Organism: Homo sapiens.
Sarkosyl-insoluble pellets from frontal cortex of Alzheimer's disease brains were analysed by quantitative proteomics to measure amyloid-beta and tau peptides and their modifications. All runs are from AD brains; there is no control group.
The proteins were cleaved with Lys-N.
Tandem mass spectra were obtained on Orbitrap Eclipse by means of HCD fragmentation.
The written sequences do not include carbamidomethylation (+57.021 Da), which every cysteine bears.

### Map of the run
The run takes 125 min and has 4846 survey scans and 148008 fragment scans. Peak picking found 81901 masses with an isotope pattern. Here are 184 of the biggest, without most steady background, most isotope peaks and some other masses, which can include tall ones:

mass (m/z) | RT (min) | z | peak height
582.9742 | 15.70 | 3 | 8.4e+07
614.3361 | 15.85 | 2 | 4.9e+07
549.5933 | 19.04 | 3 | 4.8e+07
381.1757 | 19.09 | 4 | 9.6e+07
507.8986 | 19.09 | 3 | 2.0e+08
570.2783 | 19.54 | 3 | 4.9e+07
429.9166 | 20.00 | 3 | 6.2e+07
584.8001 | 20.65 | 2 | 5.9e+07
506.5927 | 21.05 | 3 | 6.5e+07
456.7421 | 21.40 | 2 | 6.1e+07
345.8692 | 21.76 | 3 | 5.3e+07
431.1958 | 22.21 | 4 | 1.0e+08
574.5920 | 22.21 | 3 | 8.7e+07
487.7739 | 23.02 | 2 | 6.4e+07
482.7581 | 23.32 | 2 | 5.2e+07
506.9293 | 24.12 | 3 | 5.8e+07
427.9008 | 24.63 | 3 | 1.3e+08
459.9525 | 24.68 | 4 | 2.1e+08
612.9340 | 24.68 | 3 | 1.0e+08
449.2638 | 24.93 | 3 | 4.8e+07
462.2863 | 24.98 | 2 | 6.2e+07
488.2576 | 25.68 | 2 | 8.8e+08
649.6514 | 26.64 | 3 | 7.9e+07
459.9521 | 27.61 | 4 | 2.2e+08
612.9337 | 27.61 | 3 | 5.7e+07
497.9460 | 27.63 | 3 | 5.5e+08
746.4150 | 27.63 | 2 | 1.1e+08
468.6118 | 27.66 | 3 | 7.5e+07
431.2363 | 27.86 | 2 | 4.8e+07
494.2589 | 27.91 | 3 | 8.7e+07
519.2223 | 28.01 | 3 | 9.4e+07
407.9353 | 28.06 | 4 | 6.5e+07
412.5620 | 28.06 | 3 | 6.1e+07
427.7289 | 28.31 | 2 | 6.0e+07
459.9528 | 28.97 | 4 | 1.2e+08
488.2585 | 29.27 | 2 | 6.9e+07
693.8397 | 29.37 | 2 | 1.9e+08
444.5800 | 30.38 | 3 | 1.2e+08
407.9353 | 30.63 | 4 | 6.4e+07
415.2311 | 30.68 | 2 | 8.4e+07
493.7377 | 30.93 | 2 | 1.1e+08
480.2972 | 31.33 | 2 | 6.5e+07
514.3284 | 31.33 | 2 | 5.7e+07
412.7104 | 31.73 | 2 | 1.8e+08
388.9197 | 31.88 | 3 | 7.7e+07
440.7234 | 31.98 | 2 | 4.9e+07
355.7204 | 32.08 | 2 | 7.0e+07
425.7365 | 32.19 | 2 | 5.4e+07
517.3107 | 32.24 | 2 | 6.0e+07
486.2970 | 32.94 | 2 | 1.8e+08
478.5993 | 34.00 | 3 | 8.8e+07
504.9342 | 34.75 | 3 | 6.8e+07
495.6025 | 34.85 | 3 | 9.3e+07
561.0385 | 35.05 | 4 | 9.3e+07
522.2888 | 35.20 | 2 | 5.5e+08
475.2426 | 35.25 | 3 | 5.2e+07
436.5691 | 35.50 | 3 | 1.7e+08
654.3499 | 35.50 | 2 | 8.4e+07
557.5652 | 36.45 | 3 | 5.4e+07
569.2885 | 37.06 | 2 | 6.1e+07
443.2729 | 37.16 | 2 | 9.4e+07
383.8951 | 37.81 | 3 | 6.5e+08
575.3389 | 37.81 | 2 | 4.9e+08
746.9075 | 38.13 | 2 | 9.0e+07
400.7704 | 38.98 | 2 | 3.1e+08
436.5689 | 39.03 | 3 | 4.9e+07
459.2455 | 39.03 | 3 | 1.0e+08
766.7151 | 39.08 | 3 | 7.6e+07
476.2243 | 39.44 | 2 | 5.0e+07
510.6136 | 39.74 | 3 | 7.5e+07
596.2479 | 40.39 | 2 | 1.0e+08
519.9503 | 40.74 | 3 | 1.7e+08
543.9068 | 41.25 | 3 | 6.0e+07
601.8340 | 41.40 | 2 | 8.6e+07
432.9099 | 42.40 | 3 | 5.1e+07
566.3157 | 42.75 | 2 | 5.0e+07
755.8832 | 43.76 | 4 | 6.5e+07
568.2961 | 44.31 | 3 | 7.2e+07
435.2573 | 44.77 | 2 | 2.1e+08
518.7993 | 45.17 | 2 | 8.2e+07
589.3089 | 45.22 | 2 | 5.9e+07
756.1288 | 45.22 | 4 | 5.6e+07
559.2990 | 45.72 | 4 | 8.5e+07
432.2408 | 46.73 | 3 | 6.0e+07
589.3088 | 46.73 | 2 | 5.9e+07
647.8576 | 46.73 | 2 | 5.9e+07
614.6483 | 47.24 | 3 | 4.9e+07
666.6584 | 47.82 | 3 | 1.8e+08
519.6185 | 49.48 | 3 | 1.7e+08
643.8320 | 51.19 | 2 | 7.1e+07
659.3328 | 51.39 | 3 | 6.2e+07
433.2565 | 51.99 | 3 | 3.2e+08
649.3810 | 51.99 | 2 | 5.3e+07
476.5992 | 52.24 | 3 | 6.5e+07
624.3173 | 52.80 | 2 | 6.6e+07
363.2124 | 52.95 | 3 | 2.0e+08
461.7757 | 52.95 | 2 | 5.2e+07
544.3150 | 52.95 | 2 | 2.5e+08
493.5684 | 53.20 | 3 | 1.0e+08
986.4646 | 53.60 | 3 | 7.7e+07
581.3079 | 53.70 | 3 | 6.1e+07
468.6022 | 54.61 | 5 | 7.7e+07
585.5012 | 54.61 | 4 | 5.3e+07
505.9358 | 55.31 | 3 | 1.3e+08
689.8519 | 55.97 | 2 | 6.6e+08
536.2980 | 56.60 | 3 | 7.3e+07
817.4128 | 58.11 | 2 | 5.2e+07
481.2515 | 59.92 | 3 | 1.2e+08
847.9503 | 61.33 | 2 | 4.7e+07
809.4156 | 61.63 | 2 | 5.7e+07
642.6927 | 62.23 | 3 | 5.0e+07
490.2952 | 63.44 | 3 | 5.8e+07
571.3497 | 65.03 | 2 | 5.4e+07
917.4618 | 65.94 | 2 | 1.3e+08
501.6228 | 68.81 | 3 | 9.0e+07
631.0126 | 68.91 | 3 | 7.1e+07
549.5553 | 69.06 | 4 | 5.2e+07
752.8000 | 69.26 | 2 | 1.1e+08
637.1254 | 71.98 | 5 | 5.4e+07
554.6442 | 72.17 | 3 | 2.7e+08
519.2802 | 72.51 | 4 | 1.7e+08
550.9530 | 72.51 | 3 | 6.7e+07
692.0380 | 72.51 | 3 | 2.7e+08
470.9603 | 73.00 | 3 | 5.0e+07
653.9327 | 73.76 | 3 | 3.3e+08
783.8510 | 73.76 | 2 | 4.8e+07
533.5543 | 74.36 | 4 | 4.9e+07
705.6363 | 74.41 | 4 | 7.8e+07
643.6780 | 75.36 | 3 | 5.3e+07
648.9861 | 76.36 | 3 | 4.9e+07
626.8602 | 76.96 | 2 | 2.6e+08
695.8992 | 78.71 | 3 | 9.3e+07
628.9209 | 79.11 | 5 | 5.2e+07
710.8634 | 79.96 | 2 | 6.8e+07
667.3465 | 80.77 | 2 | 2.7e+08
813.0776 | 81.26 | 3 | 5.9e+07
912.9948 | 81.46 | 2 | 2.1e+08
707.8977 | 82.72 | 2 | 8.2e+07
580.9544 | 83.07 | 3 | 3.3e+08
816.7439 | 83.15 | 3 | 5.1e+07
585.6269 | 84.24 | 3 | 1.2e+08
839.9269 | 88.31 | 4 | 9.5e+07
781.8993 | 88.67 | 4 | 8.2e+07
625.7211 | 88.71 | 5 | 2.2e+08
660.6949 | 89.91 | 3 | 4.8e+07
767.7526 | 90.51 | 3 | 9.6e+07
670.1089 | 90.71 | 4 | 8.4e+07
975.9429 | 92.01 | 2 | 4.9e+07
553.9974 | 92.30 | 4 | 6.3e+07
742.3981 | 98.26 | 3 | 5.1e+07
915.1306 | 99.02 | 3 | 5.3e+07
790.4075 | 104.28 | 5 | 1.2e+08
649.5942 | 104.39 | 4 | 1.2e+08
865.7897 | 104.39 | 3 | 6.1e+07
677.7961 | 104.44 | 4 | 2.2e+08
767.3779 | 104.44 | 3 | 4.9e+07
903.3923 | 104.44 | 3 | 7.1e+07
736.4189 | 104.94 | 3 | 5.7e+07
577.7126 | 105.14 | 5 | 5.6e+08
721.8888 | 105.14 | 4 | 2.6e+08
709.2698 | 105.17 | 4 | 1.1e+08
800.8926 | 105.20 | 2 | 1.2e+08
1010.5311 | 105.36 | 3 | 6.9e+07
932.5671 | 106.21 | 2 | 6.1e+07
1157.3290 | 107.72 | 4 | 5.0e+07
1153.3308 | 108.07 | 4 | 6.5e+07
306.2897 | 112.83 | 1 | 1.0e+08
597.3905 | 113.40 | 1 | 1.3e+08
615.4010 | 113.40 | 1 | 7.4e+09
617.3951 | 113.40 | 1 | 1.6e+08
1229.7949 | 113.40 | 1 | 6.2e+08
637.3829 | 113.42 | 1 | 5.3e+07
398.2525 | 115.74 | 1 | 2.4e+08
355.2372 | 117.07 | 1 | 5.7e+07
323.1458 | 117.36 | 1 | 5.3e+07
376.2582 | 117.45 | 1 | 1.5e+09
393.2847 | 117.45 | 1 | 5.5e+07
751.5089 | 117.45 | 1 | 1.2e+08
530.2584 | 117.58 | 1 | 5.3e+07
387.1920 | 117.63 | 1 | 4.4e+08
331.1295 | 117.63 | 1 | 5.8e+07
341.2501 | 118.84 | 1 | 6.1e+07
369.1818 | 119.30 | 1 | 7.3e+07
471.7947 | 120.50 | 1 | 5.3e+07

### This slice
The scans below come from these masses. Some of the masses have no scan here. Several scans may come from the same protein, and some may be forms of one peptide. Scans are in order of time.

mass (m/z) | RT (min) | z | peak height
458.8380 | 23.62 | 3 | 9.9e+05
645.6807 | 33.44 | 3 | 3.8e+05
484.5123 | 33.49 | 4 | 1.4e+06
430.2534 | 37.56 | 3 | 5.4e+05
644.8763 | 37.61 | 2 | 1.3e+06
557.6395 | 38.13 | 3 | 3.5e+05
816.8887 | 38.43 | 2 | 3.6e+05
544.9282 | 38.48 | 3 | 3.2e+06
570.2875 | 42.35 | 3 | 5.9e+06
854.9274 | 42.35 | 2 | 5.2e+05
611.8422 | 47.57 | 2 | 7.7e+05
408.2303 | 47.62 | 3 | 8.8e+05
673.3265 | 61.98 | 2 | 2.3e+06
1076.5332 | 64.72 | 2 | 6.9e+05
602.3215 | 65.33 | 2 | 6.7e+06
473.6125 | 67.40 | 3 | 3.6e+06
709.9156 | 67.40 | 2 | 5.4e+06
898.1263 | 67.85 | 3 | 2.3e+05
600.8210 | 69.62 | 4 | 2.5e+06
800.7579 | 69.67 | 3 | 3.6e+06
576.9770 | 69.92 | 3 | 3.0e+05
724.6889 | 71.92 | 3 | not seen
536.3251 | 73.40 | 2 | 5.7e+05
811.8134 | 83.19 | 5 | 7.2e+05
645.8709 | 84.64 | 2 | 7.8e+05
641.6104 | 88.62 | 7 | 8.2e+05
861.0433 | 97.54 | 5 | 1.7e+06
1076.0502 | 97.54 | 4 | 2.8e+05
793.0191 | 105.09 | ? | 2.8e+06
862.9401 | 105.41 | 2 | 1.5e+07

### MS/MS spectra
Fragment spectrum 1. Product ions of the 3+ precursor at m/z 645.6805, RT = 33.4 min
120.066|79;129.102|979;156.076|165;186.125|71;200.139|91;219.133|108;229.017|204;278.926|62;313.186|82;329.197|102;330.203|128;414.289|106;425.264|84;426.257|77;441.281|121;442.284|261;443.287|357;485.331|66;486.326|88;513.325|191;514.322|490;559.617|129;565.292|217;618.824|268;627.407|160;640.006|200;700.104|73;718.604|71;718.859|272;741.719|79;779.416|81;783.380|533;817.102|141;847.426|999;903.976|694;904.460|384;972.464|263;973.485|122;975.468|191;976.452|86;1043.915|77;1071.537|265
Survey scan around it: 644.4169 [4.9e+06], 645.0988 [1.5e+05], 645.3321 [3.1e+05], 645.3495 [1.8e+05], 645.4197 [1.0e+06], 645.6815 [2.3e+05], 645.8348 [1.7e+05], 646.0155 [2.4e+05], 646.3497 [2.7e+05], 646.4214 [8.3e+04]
Leading candidate: KLKEAETRAEFAERSVA
Certainty: strong
From: Tropomyosin alpha-3 chain (TPM3, P06753) (or a close relative)
Fragment matches: y7 at 779.416, y11++ at 618.824, y13++ at 718.859, y14++ at 783.380, y15++ at 847.426, y15+++ at 565.292, y16++ at 903.976, prec-NH3+++ at 640.006

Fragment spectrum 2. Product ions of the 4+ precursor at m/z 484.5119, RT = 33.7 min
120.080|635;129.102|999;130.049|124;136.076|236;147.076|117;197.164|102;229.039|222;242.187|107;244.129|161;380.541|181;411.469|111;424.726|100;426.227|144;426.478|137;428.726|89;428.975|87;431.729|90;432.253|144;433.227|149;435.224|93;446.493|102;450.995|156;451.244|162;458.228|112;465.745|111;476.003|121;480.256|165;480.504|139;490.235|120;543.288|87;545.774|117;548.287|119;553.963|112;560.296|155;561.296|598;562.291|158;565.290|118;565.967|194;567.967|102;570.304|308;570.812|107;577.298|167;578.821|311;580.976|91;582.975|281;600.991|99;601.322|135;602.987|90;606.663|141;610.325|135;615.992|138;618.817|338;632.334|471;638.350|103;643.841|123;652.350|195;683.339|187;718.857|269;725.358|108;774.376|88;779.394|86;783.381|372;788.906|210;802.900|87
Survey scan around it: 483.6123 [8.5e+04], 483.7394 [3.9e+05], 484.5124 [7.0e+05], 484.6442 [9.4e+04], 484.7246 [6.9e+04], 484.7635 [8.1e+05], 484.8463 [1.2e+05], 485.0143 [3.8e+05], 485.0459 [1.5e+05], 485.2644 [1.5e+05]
The same neutral mass as scan 1, at another charge and at about the same time. Shared peaks include scan 1's y11++, y13++, y14++ and y15+++.
Leading candidate: KLKEAETRAEFAERSVA
Certainty: very strong
From: Tropomyosin alpha-3 chain (TPM3, P06753) (or a close relative)
Fragment matches: y4 at 432.253, y5 at 561.296, y6 at 632.334, y7 at 779.394, y11++ at 618.817, y12++ at 683.339, y13++ at 718.857, y14++ at 783.381, y15+++ at 565.290, y16+++ at 602.987, b2 at 242.187, b10++ at 578.821, b11++ at 652.350, b14+++ at 553.963, b15+++ at 582.975, b16+++ at 615.992, y5-H2O at 543.288, y14-H2O++ at 774.376, b10-NH3++ at 570.304, b11-NH3++ at 643.841, prec-NH3++++ at 480.256, imm F at 120.080, prec-NH3++++ 13C at 480.504

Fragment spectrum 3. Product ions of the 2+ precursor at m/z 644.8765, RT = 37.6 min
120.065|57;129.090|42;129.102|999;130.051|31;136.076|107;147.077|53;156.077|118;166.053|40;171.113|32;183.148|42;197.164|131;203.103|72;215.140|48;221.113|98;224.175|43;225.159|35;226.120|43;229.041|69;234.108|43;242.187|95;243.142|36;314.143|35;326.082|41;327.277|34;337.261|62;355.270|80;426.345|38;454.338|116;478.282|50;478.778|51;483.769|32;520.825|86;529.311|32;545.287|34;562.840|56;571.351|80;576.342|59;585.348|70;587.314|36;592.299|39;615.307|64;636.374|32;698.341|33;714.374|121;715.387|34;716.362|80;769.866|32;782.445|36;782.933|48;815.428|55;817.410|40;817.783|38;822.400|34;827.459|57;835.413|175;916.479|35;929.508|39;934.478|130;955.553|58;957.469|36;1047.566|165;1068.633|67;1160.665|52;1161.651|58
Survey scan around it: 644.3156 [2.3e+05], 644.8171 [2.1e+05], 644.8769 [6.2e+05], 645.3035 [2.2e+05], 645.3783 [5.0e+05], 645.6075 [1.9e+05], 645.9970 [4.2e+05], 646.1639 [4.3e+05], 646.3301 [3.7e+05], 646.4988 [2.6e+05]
Leading candidate: KLLVGNKSDLTT
Certainty: very strong
From: Ras-related protein Rab-1B (RAB1B, Q9H0U4) (or a close relative)
Fragment matches: y1 at 120.065, y2 at 221.113, y8 at 835.413, y9 at 934.478, y10 at 1047.566, b2 at 242.187, b3 at 355.270, b4 at 454.338, b9 at 955.553, b9++ at 478.282, b10 at 1068.633, b11++ at 585.348, y2-H2O at 203.103, y8-H2O at 817.410, y9-H2O at 916.479, b2-H2O at 224.175, b2-NH3 at 225.159, b3-H2O at 337.261, b11-H2O++ at 576.342, a3 at 327.277, a4 at 426.345

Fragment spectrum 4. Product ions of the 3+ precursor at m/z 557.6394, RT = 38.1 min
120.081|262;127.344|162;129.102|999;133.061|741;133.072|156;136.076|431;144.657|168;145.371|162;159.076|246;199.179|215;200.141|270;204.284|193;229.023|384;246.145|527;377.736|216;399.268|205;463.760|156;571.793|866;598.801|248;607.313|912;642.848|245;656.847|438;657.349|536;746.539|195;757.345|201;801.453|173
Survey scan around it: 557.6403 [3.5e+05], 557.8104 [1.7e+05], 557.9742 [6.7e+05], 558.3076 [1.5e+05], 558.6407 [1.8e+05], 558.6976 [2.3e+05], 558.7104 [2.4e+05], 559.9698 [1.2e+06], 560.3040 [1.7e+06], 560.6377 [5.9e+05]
Leading candidate: KAAKPGANSTTDAVLLN
Certainty: very strong
From: Inositol 1,4,5-trisphosphate-gated calcium channel ITPR1 (ITPR1, Q14643)
Fragment matches: y1 at 133.061, y2 at 246.145, b2 at 200.141, b4 at 399.268, b10++ at 463.760, b12++ at 571.793, b13++ at 607.313, b14++ at 656.847, b13-NH3++ at 598.801, b14++ 13C at 657.349

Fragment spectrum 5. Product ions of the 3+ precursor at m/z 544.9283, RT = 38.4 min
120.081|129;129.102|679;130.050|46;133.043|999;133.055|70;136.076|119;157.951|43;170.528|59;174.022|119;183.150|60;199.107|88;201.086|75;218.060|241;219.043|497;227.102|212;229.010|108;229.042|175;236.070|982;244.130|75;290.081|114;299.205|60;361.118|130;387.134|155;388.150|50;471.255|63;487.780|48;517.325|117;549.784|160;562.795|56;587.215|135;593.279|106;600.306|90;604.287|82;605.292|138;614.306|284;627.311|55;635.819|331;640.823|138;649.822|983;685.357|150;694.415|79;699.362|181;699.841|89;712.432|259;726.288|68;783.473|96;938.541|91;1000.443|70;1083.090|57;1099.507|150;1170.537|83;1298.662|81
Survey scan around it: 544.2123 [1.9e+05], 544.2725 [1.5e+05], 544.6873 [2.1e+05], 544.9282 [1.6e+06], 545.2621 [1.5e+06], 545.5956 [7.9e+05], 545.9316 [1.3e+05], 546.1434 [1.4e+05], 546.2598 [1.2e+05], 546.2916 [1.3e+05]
Leading candidate: KAVGDKLPECEAVCG
Certainty: very strong
From: Haptoglobin (HP, P00738) (or a close relative)
Fragment matches: y2 at 236.070, b3 at 299.205, b5 at 471.255, b7 at 712.432, b9 at 938.541, b10++ at 549.784, b11++ at 614.306, b12 at 1298.662, b12++ at 649.822, b13++ at 699.362, y2-H2O at 218.060, b7-H2O at 694.415, b11-H2O++ at 605.292, b12-H2O++ at 640.823, int(CEA) at 361.118, int(PEC) at 387.134, int(PECEA) at 587.215, imm C(cam) at 133.043

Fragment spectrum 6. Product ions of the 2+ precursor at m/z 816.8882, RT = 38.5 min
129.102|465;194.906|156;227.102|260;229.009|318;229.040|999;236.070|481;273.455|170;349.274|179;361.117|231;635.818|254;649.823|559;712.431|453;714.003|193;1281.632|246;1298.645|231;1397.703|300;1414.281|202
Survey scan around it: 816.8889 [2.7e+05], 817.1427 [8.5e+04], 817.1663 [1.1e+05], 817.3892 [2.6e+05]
Same neutral mass as scan 5, at another charge and at about the same time. The peaks in common include that scan's b7, b12, b12++ and y2.
Leading candidate: KAVGDKLPECEAVCG
Certainty: weak
From: Haptoglobin (HP, P00738) (or a close relative), if the peptide is right
Fragment matches: y2 at 236.070, b7 at 712.431, b12 at 1298.645, b12++ at 649.823, b13 at 1397.703, b12-NH3 at 1281.632, int(CEA) at 361.117

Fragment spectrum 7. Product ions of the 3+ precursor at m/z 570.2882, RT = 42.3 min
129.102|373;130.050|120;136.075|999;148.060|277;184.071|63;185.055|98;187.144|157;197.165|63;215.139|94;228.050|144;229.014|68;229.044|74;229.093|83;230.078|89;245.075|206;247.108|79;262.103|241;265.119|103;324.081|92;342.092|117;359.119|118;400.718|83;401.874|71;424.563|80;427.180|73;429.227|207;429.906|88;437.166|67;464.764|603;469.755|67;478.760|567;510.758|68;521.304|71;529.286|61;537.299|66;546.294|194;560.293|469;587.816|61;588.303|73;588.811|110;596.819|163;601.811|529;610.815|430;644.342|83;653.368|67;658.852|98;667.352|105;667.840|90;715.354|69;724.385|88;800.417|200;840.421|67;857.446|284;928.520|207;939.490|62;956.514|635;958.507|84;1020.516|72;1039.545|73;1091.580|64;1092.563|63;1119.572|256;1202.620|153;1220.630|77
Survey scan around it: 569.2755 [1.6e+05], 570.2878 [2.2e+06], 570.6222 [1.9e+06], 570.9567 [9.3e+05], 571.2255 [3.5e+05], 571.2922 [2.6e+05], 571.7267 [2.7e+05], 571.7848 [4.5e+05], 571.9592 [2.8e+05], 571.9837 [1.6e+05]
Leading candidate: KLRTEGDGVYTLNNE
Certainty: very strong
From: Haptoglobin (HP, P00738)
Fragment matches: y1 at 148.060, y2 at 262.103, b7 at 800.417, b7++ at 400.718, b8 at 857.446, b8++ at 429.227, b9 at 956.514, b9++ at 478.760, b10 at 1119.572, b10++ at 560.293, b11 at 1220.630, b11++ at 610.815, b12++ at 667.352, b13++ at 724.385, y1-H2O at 130.050, y2-NH3 at 245.075, y3-NH3 at 359.119, b8-NH3 at 840.421, b9-NH3 at 939.490, b9-H2O++ at 469.755, b11-H2O at 1202.620, b11-H2O++ at 601.811, b12-NH3++ at 658.852, a9 at 928.520, a10 at 1091.580, int(TL-CO) at 187.144, int(TL) at 215.139, int(NN) at 229.093, int(GDG) at 230.078, int(YT-H2O) at 247.108, int(YT) at 265.119, imm Y at 136.075

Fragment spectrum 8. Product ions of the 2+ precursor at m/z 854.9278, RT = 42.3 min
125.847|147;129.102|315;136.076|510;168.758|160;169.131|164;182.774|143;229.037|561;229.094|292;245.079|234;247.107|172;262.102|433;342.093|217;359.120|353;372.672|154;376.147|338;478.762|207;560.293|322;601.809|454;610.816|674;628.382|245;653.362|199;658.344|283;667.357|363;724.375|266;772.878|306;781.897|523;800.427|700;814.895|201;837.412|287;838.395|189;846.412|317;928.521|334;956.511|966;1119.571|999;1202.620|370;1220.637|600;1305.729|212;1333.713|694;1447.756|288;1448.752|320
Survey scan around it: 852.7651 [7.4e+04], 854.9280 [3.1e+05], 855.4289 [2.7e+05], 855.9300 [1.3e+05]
Same neutral mass as scan 7, at another charge and at about the same time. The peaks in common include scan 7's b9++, b10, b10++, b11, b11++, b12++, b13++ and y2.
Leading candidate: KLRTEGDGVYTLNNE
Certainty: very strong
From: Haptoglobin (HP, P00738)
Fragment matches: y2 at 262.102, y3 at 376.147, b5 at 628.382, b7 at 800.427, b9 at 956.511, b9++ at 478.762, b10 at 1119.571, b10++ at 560.293, b11 at 1220.637, b11++ at 610.816, b12 at 1333.713, b12++ at 667.357, b13 at 1447.756, b13++ at 724.375, y2-NH3 at 245.079, y3-NH3 at 359.120, b11-H2O at 1202.620, b11-H2O++ at 601.809, b12-H2O++ at 658.344, b14-NH3++ at 772.878, a9 at 928.521, prec-NH3++ at 846.412, int(NN) at 229.094, imm Y at 136.076, b13 13C at 1448.752

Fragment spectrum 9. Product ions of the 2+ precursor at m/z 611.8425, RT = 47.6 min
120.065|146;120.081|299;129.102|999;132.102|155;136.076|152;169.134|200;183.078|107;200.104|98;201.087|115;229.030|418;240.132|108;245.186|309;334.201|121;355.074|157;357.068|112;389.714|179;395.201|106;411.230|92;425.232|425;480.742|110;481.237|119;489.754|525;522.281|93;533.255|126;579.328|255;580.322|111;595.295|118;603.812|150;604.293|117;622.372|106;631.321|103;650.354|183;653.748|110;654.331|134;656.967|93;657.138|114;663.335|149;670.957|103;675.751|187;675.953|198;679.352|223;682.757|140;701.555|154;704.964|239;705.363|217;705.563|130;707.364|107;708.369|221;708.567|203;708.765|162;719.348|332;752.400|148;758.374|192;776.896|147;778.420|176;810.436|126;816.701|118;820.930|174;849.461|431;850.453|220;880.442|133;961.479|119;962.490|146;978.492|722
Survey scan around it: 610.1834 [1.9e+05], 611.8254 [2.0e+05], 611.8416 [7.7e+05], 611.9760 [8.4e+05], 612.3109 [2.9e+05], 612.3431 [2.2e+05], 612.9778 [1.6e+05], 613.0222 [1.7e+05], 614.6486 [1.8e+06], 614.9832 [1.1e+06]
Leading candidate: KEHALAQAELL
Certainty: very strong
From: Secretory carrier-associated membrane protein 1 (SCAMP1, O15126)
Fragment matches: y1 at 132.102, y2 at 245.186, b3 at 395.201, b5 at 579.328, b7 at 778.420, b7++ at 389.714, b8 at 849.461, b8++ at 425.232, b9 at 978.492, b9++ at 489.754, b2-H2O at 240.132, b9-NH3 at 961.479, b9-NH3++ at 481.237

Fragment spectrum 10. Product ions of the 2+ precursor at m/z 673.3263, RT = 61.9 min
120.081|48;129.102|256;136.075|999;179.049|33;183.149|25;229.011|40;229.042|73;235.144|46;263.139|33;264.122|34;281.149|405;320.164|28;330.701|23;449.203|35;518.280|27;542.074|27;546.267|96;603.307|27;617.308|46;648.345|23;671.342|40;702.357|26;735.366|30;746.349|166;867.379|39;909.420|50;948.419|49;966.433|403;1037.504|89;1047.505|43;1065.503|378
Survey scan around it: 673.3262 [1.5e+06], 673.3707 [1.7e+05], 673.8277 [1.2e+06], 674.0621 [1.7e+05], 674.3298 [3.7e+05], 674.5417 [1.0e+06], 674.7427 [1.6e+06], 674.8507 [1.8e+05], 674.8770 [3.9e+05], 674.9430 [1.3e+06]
Leading candidate: KSCAVAEYGVYV
Certainty: very strong
From: Haptoglobin (HP, P00738) (or a close relative)
Fragment matches: y2 at 281.149, b5 at 546.267, b6 at 617.308, b7 at 746.349, b8 at 909.420, b9 at 966.433, b10 at 1065.503, y2-H2O at 263.139, b9-H2O at 948.419, a10 at 1037.504, int(EYGV) at 449.203, imm Y at 136.075

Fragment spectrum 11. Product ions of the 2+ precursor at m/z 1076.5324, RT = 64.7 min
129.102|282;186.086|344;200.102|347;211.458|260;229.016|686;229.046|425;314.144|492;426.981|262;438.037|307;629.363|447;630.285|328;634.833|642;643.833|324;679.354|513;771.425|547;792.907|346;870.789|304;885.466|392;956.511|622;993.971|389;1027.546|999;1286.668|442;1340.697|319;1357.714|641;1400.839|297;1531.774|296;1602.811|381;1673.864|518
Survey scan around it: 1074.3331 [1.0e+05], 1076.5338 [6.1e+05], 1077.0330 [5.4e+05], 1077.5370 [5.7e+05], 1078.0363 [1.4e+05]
Leading candidate: KTVQTAAANAASTAASSAAQNAF
Certainty: strong
From: Secretory carrier-associated membrane protein 1 (SCAMP1, O15126)
Fragment matches: b6 at 629.363, b8 at 771.425, b9 at 885.466, b10 at 956.511, b11 at 1027.546, b14 at 1286.668, b14++ at 643.833, b15 at 1357.714, b15++ at 679.354, b17 at 1531.774, b18 at 1602.811, b19 at 1673.864, b14-H2O++ at 634.833, b15-NH3 at 1340.697, b18-H2O++ at 792.907, int(AN) at 186.086, int(AQ) at 200.102, int(AQN) at 314.144

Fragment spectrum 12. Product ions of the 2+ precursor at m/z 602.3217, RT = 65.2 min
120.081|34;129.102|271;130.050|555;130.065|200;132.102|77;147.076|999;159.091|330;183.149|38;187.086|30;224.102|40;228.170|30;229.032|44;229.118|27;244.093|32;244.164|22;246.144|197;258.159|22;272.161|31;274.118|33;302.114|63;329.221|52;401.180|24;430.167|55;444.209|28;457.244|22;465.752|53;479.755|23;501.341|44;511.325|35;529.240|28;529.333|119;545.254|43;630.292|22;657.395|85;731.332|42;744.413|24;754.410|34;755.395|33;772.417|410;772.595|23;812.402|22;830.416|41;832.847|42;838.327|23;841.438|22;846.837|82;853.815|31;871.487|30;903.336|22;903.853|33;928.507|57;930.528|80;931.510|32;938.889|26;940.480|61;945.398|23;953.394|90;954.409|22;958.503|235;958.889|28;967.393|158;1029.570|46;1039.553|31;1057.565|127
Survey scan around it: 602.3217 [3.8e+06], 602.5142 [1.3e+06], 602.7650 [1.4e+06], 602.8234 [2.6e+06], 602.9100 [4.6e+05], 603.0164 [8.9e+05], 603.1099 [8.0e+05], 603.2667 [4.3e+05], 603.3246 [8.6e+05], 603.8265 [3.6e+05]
Leading candidate: KVTSIQDWVQ
Certainty: very strong
From: Haptoglobin (HP, P00738)
Fragment matches: y1 at 147.076, y2 at 246.144, b2 at 228.170, b3 at 329.221, b5 at 529.333, b6 at 657.395, b7 at 772.417, b8 at 958.503, b8++ at 479.755, b9 at 1057.565, y1-NH3 at 130.050, y2-NH3 at 229.118, y4-H2O at 529.240, b5-H2O at 511.325, b7-H2O at 754.410, b7-NH3 at 755.395, b8-H2O at 940.480, b9-H2O at 1039.553, a5 at 501.341, a9 at 1029.570, int(QD) at 244.093, int(DW-CO) at 274.118, int(DW) at 302.114, int(DWV) at 401.180, int(SIQD) at 444.209, imm W at 159.091

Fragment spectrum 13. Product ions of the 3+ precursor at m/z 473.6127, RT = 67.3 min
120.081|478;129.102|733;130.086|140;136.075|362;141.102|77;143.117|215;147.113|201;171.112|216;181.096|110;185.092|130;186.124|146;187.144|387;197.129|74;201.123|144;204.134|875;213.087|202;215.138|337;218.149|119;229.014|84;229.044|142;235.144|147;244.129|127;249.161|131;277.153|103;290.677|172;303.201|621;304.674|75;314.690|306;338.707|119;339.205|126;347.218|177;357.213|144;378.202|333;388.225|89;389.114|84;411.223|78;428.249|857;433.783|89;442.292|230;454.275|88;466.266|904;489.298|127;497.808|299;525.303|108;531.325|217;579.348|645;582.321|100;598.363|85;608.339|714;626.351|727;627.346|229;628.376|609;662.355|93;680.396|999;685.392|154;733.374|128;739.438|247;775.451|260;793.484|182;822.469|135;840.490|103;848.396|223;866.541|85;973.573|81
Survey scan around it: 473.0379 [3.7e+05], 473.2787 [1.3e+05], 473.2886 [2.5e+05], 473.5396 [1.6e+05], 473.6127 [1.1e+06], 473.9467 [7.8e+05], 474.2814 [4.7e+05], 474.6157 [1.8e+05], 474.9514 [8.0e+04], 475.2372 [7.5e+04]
Leading candidate: KDIAPTLTLYVGK
Certainty: very strong
From: Haptoglobin (HP, P00738) (or a close relative)
Fragment matches: y1 at 147.113, y2 at 204.134, y3 at 303.201, y4 at 466.266, y5 at 579.348, y6 at 680.396, y7 at 793.484, b2 at 244.129, b3 at 357.213, b4 at 428.249, b5 at 525.303, b6 at 626.351, b7 at 739.438, b8 at 840.490, y1-H2O at 129.102, y1-NH3 at 130.086, y2-H2O at 186.124, y9-H2O at 973.573, b3-H2O at 339.205, b4-NH3 at 411.223, b6-H2O at 608.339, b6-H2O++ at 304.674, b8-H2O at 822.469, int(TL-CO) at 187.144, int(TL-H2O) at 197.129, int(TL) at 215.138, int(LY-CO) at 249.161, int(LY) at 277.153, int(TLY) at 378.202, imm Y at 136.075

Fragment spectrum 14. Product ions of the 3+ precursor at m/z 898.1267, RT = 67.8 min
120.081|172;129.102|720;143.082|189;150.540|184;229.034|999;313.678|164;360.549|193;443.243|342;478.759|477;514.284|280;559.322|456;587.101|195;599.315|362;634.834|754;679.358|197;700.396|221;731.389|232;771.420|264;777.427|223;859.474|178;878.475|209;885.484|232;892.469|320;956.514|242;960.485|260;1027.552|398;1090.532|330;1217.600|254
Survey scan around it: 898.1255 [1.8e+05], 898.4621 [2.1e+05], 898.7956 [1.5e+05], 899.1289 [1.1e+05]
Compared with scan 11, the neutral mass is about 540.31 Da heavier. The peaks in common include that scan's b9, b10, b11 and b15++.
Leading candidate: KTVQTAAANAASTAASSAAQNAFKGNQI
Certainty: strong
From: Secretory carrier-associated membrane protein 1 (SCAMP1, O15126)
Fragment matches: y5 at 559.322, y7 at 777.427, b7 at 700.396, b9 at 885.484, b9++ at 443.243, b10 at 956.514, b10++ at 478.759, b11 at 1027.552, b11++ at 514.284, b15++ at 679.358, b13-H2O++ at 599.315, b14-H2O++ at 634.834, int(AA) at 143.082, imm F at 120.081

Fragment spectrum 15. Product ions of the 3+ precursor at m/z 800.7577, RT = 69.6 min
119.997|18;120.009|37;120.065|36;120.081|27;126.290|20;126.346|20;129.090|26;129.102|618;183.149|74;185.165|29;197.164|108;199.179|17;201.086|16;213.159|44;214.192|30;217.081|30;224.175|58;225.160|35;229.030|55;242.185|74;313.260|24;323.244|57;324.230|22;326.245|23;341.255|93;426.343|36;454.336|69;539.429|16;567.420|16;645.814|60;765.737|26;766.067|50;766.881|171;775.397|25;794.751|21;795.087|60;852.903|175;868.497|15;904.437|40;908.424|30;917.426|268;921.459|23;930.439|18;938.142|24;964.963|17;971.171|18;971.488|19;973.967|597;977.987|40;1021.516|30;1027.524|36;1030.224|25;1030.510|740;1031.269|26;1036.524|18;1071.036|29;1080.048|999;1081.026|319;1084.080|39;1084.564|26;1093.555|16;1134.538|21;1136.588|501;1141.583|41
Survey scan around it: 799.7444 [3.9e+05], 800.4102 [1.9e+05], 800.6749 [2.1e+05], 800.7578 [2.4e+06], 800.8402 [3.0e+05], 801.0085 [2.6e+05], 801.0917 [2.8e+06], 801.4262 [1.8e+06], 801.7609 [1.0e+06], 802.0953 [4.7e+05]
Leading candidate: KLVIIEGDLERTEERAELAES
Certainty: very strong
From: Tropomyosin alpha-3 chain (TPM3, P06753)
Fragment matches: y7 at 775.397, y8 at 904.437, y10 at 1134.538, y11++ at 645.814, y13++ at 766.881, y15++ at 852.903, y16++ at 917.426, y17++ at 973.967, y18++ at 1030.510, y19++ at 1080.048, y20++ at 1136.588, b2 at 242.185, b3 at 341.255, b4 at 454.336, b5 at 567.420, y2-H2O at 217.081, y16-H2O++ at 908.424, y17-H2O++ at 964.963, y18-H2O++ at 1021.516, y19-H2O++ at 1071.036, b2-H2O at 224.175, b2-NH3 at 225.160, b3-H2O at 323.244, b3-NH3 at 324.230, a2 at 214.192, a3 at 313.260, a4 at 426.343, a5 at 539.429, prec-H2O+++ at 794.751, prec-NH3+++ at 795.087, int(LV-CO) at 185.165, int(AE) at 201.086, int(LV) at 213.159, int(LVI) at 326.245

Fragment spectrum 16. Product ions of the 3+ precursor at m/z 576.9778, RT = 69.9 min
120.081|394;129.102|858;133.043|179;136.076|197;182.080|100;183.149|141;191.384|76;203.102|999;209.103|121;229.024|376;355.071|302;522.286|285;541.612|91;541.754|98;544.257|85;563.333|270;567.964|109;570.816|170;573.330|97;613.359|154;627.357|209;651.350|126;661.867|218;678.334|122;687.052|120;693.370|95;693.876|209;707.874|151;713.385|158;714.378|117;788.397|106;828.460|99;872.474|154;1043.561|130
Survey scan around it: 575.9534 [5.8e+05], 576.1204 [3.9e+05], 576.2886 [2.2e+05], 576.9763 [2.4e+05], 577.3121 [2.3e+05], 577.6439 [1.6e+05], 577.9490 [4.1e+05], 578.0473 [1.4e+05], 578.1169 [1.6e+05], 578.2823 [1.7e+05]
Leading candidate: KVSVNERVMPICLPS
Certainty: strong
From: Haptoglobin (HP, P00738)
Fragment matches: y2 at 203.102, y12++ at 707.874, b9 at 1043.561, b9++ at 522.286, b10++ at 570.816, b11++ at 627.357, imm C(cam) at 133.043

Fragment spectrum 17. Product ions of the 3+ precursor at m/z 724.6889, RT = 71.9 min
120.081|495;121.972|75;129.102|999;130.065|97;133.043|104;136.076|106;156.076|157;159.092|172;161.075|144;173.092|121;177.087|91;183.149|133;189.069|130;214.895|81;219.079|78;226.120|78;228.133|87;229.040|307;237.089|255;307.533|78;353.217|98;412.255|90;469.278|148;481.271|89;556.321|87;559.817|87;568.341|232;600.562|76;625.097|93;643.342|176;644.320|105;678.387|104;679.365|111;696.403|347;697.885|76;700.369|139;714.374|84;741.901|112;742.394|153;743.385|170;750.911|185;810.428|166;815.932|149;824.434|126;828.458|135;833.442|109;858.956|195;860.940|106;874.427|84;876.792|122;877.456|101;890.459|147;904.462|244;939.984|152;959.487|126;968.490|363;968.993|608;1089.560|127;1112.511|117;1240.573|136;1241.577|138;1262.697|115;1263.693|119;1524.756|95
Leading candidate: KSPVGVQPILNEHTFCAGMS
Certainty: very strong
From: Haptoglobin (HP, P00738)
Fragment matches: y2 at 237.089, b4 at 412.255, b5 at 469.278, b6 at 568.341, b7 at 696.403, b12 at 1262.697, b14++ at 750.911, b15++ at 824.434, b16++ at 904.462, b17++ at 939.984, b18++ at 968.490, y2-H2O at 219.079, b7-H2O at 678.387, b7-NH3 at 679.365, b14-H2O++ at 741.901, b14-NH3++ at 742.394, b15-NH3++ at 815.932, b18-H2O++ at 959.487, int(PVGV) at 353.217, imm F at 120.081, imm C(cam) at 133.043, b18++ 13C at 968.993, b12 13C at 1263.693

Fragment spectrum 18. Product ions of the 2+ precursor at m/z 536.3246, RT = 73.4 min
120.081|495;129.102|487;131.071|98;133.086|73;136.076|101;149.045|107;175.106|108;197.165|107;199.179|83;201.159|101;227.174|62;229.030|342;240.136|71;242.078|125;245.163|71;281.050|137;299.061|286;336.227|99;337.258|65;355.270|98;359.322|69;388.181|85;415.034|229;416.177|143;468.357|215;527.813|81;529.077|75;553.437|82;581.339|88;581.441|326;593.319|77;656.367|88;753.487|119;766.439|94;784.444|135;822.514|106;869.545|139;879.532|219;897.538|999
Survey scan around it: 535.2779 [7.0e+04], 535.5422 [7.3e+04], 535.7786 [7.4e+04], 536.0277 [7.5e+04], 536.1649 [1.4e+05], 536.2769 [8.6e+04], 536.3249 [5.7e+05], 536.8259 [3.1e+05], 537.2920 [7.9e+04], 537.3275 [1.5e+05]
Leading candidate: KLLLIGDSGVG
Certainty: weak
Not ruled out: KLLIIGDSGVG [weak]
The I/L forms fit the peaks equally well.
From: Ras-related protein Rab-1B (RAB1B, Q9H0U4) (or a close relative)
Fragment matches for the first candidate: y2 at 175.106, b3 at 355.270, b4 at 468.357, b5 at 581.441, b7 at 753.487, b9 at 897.538, y5-H2O at 416.177, b3-H2O at 337.258, b8-H2O at 822.514, b9-H2O at 879.532, a9 at 869.545, prec-NH3++ at 527.813

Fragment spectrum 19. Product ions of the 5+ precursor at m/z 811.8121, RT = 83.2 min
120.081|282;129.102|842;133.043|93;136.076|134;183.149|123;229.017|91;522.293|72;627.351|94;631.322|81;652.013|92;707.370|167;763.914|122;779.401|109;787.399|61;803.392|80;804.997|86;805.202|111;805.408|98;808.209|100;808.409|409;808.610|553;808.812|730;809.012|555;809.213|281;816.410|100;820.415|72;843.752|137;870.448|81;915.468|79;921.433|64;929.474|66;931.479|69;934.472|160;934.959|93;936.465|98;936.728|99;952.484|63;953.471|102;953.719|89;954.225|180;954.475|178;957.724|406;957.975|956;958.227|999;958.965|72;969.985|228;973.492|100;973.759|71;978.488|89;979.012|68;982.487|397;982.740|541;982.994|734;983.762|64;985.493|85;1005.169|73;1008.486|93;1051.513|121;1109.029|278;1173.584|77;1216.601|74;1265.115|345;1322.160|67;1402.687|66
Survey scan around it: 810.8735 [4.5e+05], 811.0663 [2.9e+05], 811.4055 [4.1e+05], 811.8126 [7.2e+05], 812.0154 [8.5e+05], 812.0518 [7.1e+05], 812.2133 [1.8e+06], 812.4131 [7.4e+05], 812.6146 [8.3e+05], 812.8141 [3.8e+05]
Leading candidate: KVSVNERVMPICLPSKDYAEVGRVGYVSGWGRNANF
Certainty: strong
From: Haptoglobin (HP, P00738)
Fragment matches: y8 at 921.433, y15++ at 820.415, y17++ at 934.472, y18++ at 969.985, y19++ at 1051.513, y20++ at 1109.029, y22++ at 1216.601, y23++ at 1265.115, y23+++ at 843.752, b9++ at 522.293, b11++ at 627.351, b12++ at 707.370, b13++ at 763.914, b17+++ at 652.013, prec-H2O^5 at 808.209, prec-NH3^5 at 808.409, imm F at 120.081, imm C(cam) at 133.043, imm Y at 136.076, prec-NH3^5 13C at 808.610, prec-NH3^5 13C2 at 808.812, prec-NH3^5 13C3 at 809.012

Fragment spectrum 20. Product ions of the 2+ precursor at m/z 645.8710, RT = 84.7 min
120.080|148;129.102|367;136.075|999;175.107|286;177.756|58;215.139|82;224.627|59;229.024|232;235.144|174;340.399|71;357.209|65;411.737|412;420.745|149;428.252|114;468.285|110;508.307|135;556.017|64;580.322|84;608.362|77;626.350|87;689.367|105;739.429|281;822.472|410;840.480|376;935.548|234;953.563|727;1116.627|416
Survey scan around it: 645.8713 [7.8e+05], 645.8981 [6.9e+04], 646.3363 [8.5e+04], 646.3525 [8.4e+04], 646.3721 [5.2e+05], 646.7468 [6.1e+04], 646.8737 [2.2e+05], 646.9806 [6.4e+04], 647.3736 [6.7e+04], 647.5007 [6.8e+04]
Relative to scan 13, the neutral mass is about 128.09 Da lighter. Recurring here: that scan's b3, b4, b6, b7 and b8. Shifted by that mass: that scan's y3 to 175.107 (y2 here).
Leading candidate: KDIAPTLTLYVG
Certainty: very strong
From: Haptoglobin (HP, P00738) (or a close relative)
Fragment matches: y2 at 175.107, b3 at 357.209, b4 at 428.252, b6 at 626.350, b7 at 739.429, b8 at 840.480, b8++ at 420.745, b9 at 953.563, b10 at 1116.627, b11++ at 608.362, b8-H2O at 822.472, b8-H2O++ at 411.737, b9-H2O at 935.548, b9-H2O++ at 468.285, int(TL) at 215.139, imm Y at 136.075

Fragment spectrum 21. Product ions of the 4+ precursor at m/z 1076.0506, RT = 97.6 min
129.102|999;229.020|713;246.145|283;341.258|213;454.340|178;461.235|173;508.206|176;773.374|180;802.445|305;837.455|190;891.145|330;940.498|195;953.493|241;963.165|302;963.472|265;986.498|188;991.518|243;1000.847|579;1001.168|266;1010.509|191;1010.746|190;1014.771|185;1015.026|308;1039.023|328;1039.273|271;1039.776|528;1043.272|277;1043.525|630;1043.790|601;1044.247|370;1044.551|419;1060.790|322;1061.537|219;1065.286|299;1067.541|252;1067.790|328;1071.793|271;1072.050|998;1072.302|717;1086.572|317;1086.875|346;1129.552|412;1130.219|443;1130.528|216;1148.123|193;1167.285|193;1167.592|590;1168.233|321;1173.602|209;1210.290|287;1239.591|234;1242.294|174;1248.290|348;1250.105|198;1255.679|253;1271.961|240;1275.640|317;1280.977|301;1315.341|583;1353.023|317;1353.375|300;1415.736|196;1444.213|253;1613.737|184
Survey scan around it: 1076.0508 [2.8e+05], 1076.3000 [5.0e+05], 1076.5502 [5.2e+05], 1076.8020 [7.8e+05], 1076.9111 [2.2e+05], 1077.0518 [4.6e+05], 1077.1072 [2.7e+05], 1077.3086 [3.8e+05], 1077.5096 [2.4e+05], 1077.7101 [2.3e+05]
Leading candidate: KLVIIEGDLERTEERAELAESKCSELEEELKNVTNNL
Certainty: strong
From: Tropomyosin alpha-3 chain (TPM3, P06753)
Fragment matches: y2 at 246.145, y4 at 461.235, y7 at 802.445, y9 at 1044.551, y10 at 1173.602, y12 at 1415.736, b3 at 341.258, b4 at 454.340, b17++ at 991.518, b20++ at 1148.123, b22++ at 1255.679, b22+++ at 837.455, b27+++ at 1043.525, b29+++ at 1129.552, b33+++ at 1280.977, prec-NH3++++ at 1071.793, prec-NH3++++ 13C at 1072.050, prec-NH3++++ 13C2 at 1072.302

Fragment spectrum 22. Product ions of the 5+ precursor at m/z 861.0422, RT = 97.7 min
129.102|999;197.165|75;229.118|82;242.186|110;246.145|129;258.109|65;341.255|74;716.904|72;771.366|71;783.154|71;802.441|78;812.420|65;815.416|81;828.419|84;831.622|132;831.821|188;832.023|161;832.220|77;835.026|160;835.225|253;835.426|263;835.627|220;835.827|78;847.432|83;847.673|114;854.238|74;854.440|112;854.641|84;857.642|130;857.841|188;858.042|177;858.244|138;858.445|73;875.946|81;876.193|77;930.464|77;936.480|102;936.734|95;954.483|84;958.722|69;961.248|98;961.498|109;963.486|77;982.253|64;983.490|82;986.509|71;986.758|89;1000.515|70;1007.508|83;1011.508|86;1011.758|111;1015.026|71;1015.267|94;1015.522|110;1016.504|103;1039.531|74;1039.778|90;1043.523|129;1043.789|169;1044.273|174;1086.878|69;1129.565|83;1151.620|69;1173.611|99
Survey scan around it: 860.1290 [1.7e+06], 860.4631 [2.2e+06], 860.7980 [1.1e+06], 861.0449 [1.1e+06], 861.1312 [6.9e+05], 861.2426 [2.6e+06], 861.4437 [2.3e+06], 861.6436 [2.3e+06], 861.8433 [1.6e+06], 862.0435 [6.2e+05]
The same neutral mass as scan 21, in a different charge state and at about the same time. Shared peaks include scan 21's b3, b27+++, b29+++, y2, y7 and y10.
Leading candidate: KLVIIEGDLERTEERAELAESKCSELEEELKNVTNNL
Certainty: weak
From: Tropomyosin alpha-3 chain (TPM3, P06753), if the peptide is right
Fragment matches: y2 at 246.145, y7 at 802.441, y10 at 1173.611, y36^5 at 835.426, b2 at 242.186, b3 at 341.255, b26+++ at 1000.515, b27+++ at 1043.523, b29+++ at 1129.565, y2-NH3 at 229.118, prec-NH3^5 at 857.642, y36^5 13C at 835.627, y36^5 13C2 at 835.827, prec-NH3^5 13C at 857.841, prec-NH3^5 13C2 at 858.042, prec-NH3^5 13C3 at 858.244

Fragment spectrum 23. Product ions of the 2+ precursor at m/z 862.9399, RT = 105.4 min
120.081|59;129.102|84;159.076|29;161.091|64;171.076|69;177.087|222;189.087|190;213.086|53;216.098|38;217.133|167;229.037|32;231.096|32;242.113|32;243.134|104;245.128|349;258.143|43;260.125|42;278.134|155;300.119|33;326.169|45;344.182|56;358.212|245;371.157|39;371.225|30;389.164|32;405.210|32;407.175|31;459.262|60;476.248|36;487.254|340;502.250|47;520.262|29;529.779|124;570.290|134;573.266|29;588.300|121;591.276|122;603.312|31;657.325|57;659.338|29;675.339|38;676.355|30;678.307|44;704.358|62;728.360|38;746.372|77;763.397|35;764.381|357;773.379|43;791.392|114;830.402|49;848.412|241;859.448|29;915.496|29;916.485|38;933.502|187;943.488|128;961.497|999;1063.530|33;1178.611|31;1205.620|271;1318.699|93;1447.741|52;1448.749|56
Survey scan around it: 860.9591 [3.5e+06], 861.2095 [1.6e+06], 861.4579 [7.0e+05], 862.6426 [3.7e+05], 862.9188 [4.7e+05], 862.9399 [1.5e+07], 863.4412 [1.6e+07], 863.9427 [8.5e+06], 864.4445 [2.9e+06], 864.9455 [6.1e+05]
Leading candidate: KEFADSLGIPFLETSA
Certainty: very strong
From: Ras-related protein Rab-1B (RAB1B, Q9H0U4) (or a close relative)
Fragment matches: y2 at 177.087, y3 at 278.134, y4 at 407.175, y5 at 520.262, y7 at 764.381, b2 at 258.143, b3 at 405.210, b4 at 476.248, b5 at 591.276, b6 at 678.307, b7 at 791.392, b8 at 848.412, b9 at 961.497, b10++ at 529.779, b11 at 1205.620, b11++ at 603.312, b12 at 1318.699, b13 at 1447.741, y2-H2O at 159.076, y3-H2O at 260.125, y4-H2O at 389.164, y5-H2O at 502.250, y7-H2O at 746.372, y8-H2O at 859.448, b5-H2O at 573.266, b7-H2O at 773.379, b8-H2O at 830.402, b9-H2O at 943.488, a7 at 763.397, a9 at 933.502, int(TS-CO) at 161.091, int(TS-H2O) at 171.076, int(TS) at 189.087, int(ET-H2O) at 213.086, int(PF-CO) at 217.133, int(ET) at 231.096, int(LE) at 243.134, int(PF) at 245.128, int(LET-H2O) at 326.169, int(LET) at 344.182, int(IPF) at 358.212, int(PFLE) at 487.254, int(PFLET) at 588.300, imm F at 120.081, b13 13C at 1448.749

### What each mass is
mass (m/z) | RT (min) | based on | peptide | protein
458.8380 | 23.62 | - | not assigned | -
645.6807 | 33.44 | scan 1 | KLKEAETRAEFAERSVA | TPM3 (or a close relative)
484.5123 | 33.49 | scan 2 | KLKEAETRAEFAERSVA | TPM3 (or a close relative)
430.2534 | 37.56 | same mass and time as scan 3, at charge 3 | KLLVGNKSDLTT | RAB1B (or a close relative)
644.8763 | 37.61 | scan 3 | KLLVGNKSDLTT | RAB1B (or a close relative)
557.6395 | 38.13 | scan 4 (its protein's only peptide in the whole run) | KAAKPGANSTTDAVLLN | ITPR1 (rests on one peptide)
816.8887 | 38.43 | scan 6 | KAVGDKLPECEAVCG (uncertain) | HP (or a close relative), if the peptide is right
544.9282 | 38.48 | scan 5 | KAVGDKLPECEAVCG | HP (or a close relative)
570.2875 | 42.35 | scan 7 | KLRTEGDGVYTLNNE | HP
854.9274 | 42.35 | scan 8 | KLRTEGDGVYTLNNE | HP
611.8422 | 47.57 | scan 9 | KEHALAQAELL | SCAMP1
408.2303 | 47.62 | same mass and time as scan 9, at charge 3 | KEHALAQAELL | SCAMP1
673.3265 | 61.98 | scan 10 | KSCAVAEYGVYV | HP (or a close relative)
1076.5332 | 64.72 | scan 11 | KTVQTAAANAASTAASSAAQNAF | SCAMP1
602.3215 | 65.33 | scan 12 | KVTSIQDWVQ | HP
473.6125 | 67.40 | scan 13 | KDIAPTLTLYVGK | HP (or a close relative)
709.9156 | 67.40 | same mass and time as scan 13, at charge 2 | KDIAPTLTLYVGK | HP (or a close relative)
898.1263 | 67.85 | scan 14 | KTVQTAAANAASTAASSAAQNAFKGNQI | SCAMP1
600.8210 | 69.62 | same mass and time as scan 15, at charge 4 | KLVIIEGDLERTEERAELAES | TPM3
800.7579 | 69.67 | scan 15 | KLVIIEGDLERTEERAELAES | TPM3
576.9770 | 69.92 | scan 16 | KVSVNERVMPICLPS | HP
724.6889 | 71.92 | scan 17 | KSPVGVQPILNEHTFCAGMS | HP
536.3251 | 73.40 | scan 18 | KLLLIGDSGVG (I or L uncertain) | RAB1B (or a close relative)
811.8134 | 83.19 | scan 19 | KVSVNERVMPICLPSKDYAEVGRVGYVSGWGRNANF | HP
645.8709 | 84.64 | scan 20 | KDIAPTLTLYVG | HP (or a close relative)
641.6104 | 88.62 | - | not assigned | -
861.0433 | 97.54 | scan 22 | KLVIIEGDLERTEERAELAESKCSELEEELKNVTNNL (uncertain) | TPM3, if the peptide is right
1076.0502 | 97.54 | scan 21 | KLVIIEGDLERTEERAELAESKCSELEEELKNVTNNL | TPM3
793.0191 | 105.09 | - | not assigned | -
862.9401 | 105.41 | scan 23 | KEFADSLGIPFLETSA | RAB1B (or a close relative)

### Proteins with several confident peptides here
- Scans 1, 2, 15 and 21: 3 peptides of Tropomyosin alpha-3 chain (TPM3, P06753). These scans cover residues 169-205 and 232-248 of its 285 residues. 1 of the peptides could also come from a close relative. Scan 22 may belong here too.
- Scans 3, 18 and 23: 3 peptides of Ras-related protein Rab-1B (RAB1B, Q9H0U4). These scans cover residues 10-20, 116-127 and 137-152 of its 201 residues. Each could also come from a close relative.
- Scans 5, 7, 8, 10, 12, 13, 16, 17, 19 and 20: 9 peptides of Haptoglobin (HP, P00738). These scans cover residues 116-130, 136-150, 215-227, 255-290, 325-344 and 379-400 of its 406 residues. 4 of the peptides could also come from a close relative. Scan 6 may belong here too.
- Scans 9, 11 and 14: 3 peptides of Secretory carrier-associated membrane protein 1 (SCAMP1, O15126). These scans cover residues 78-88 and 311-338 of its 338 residues.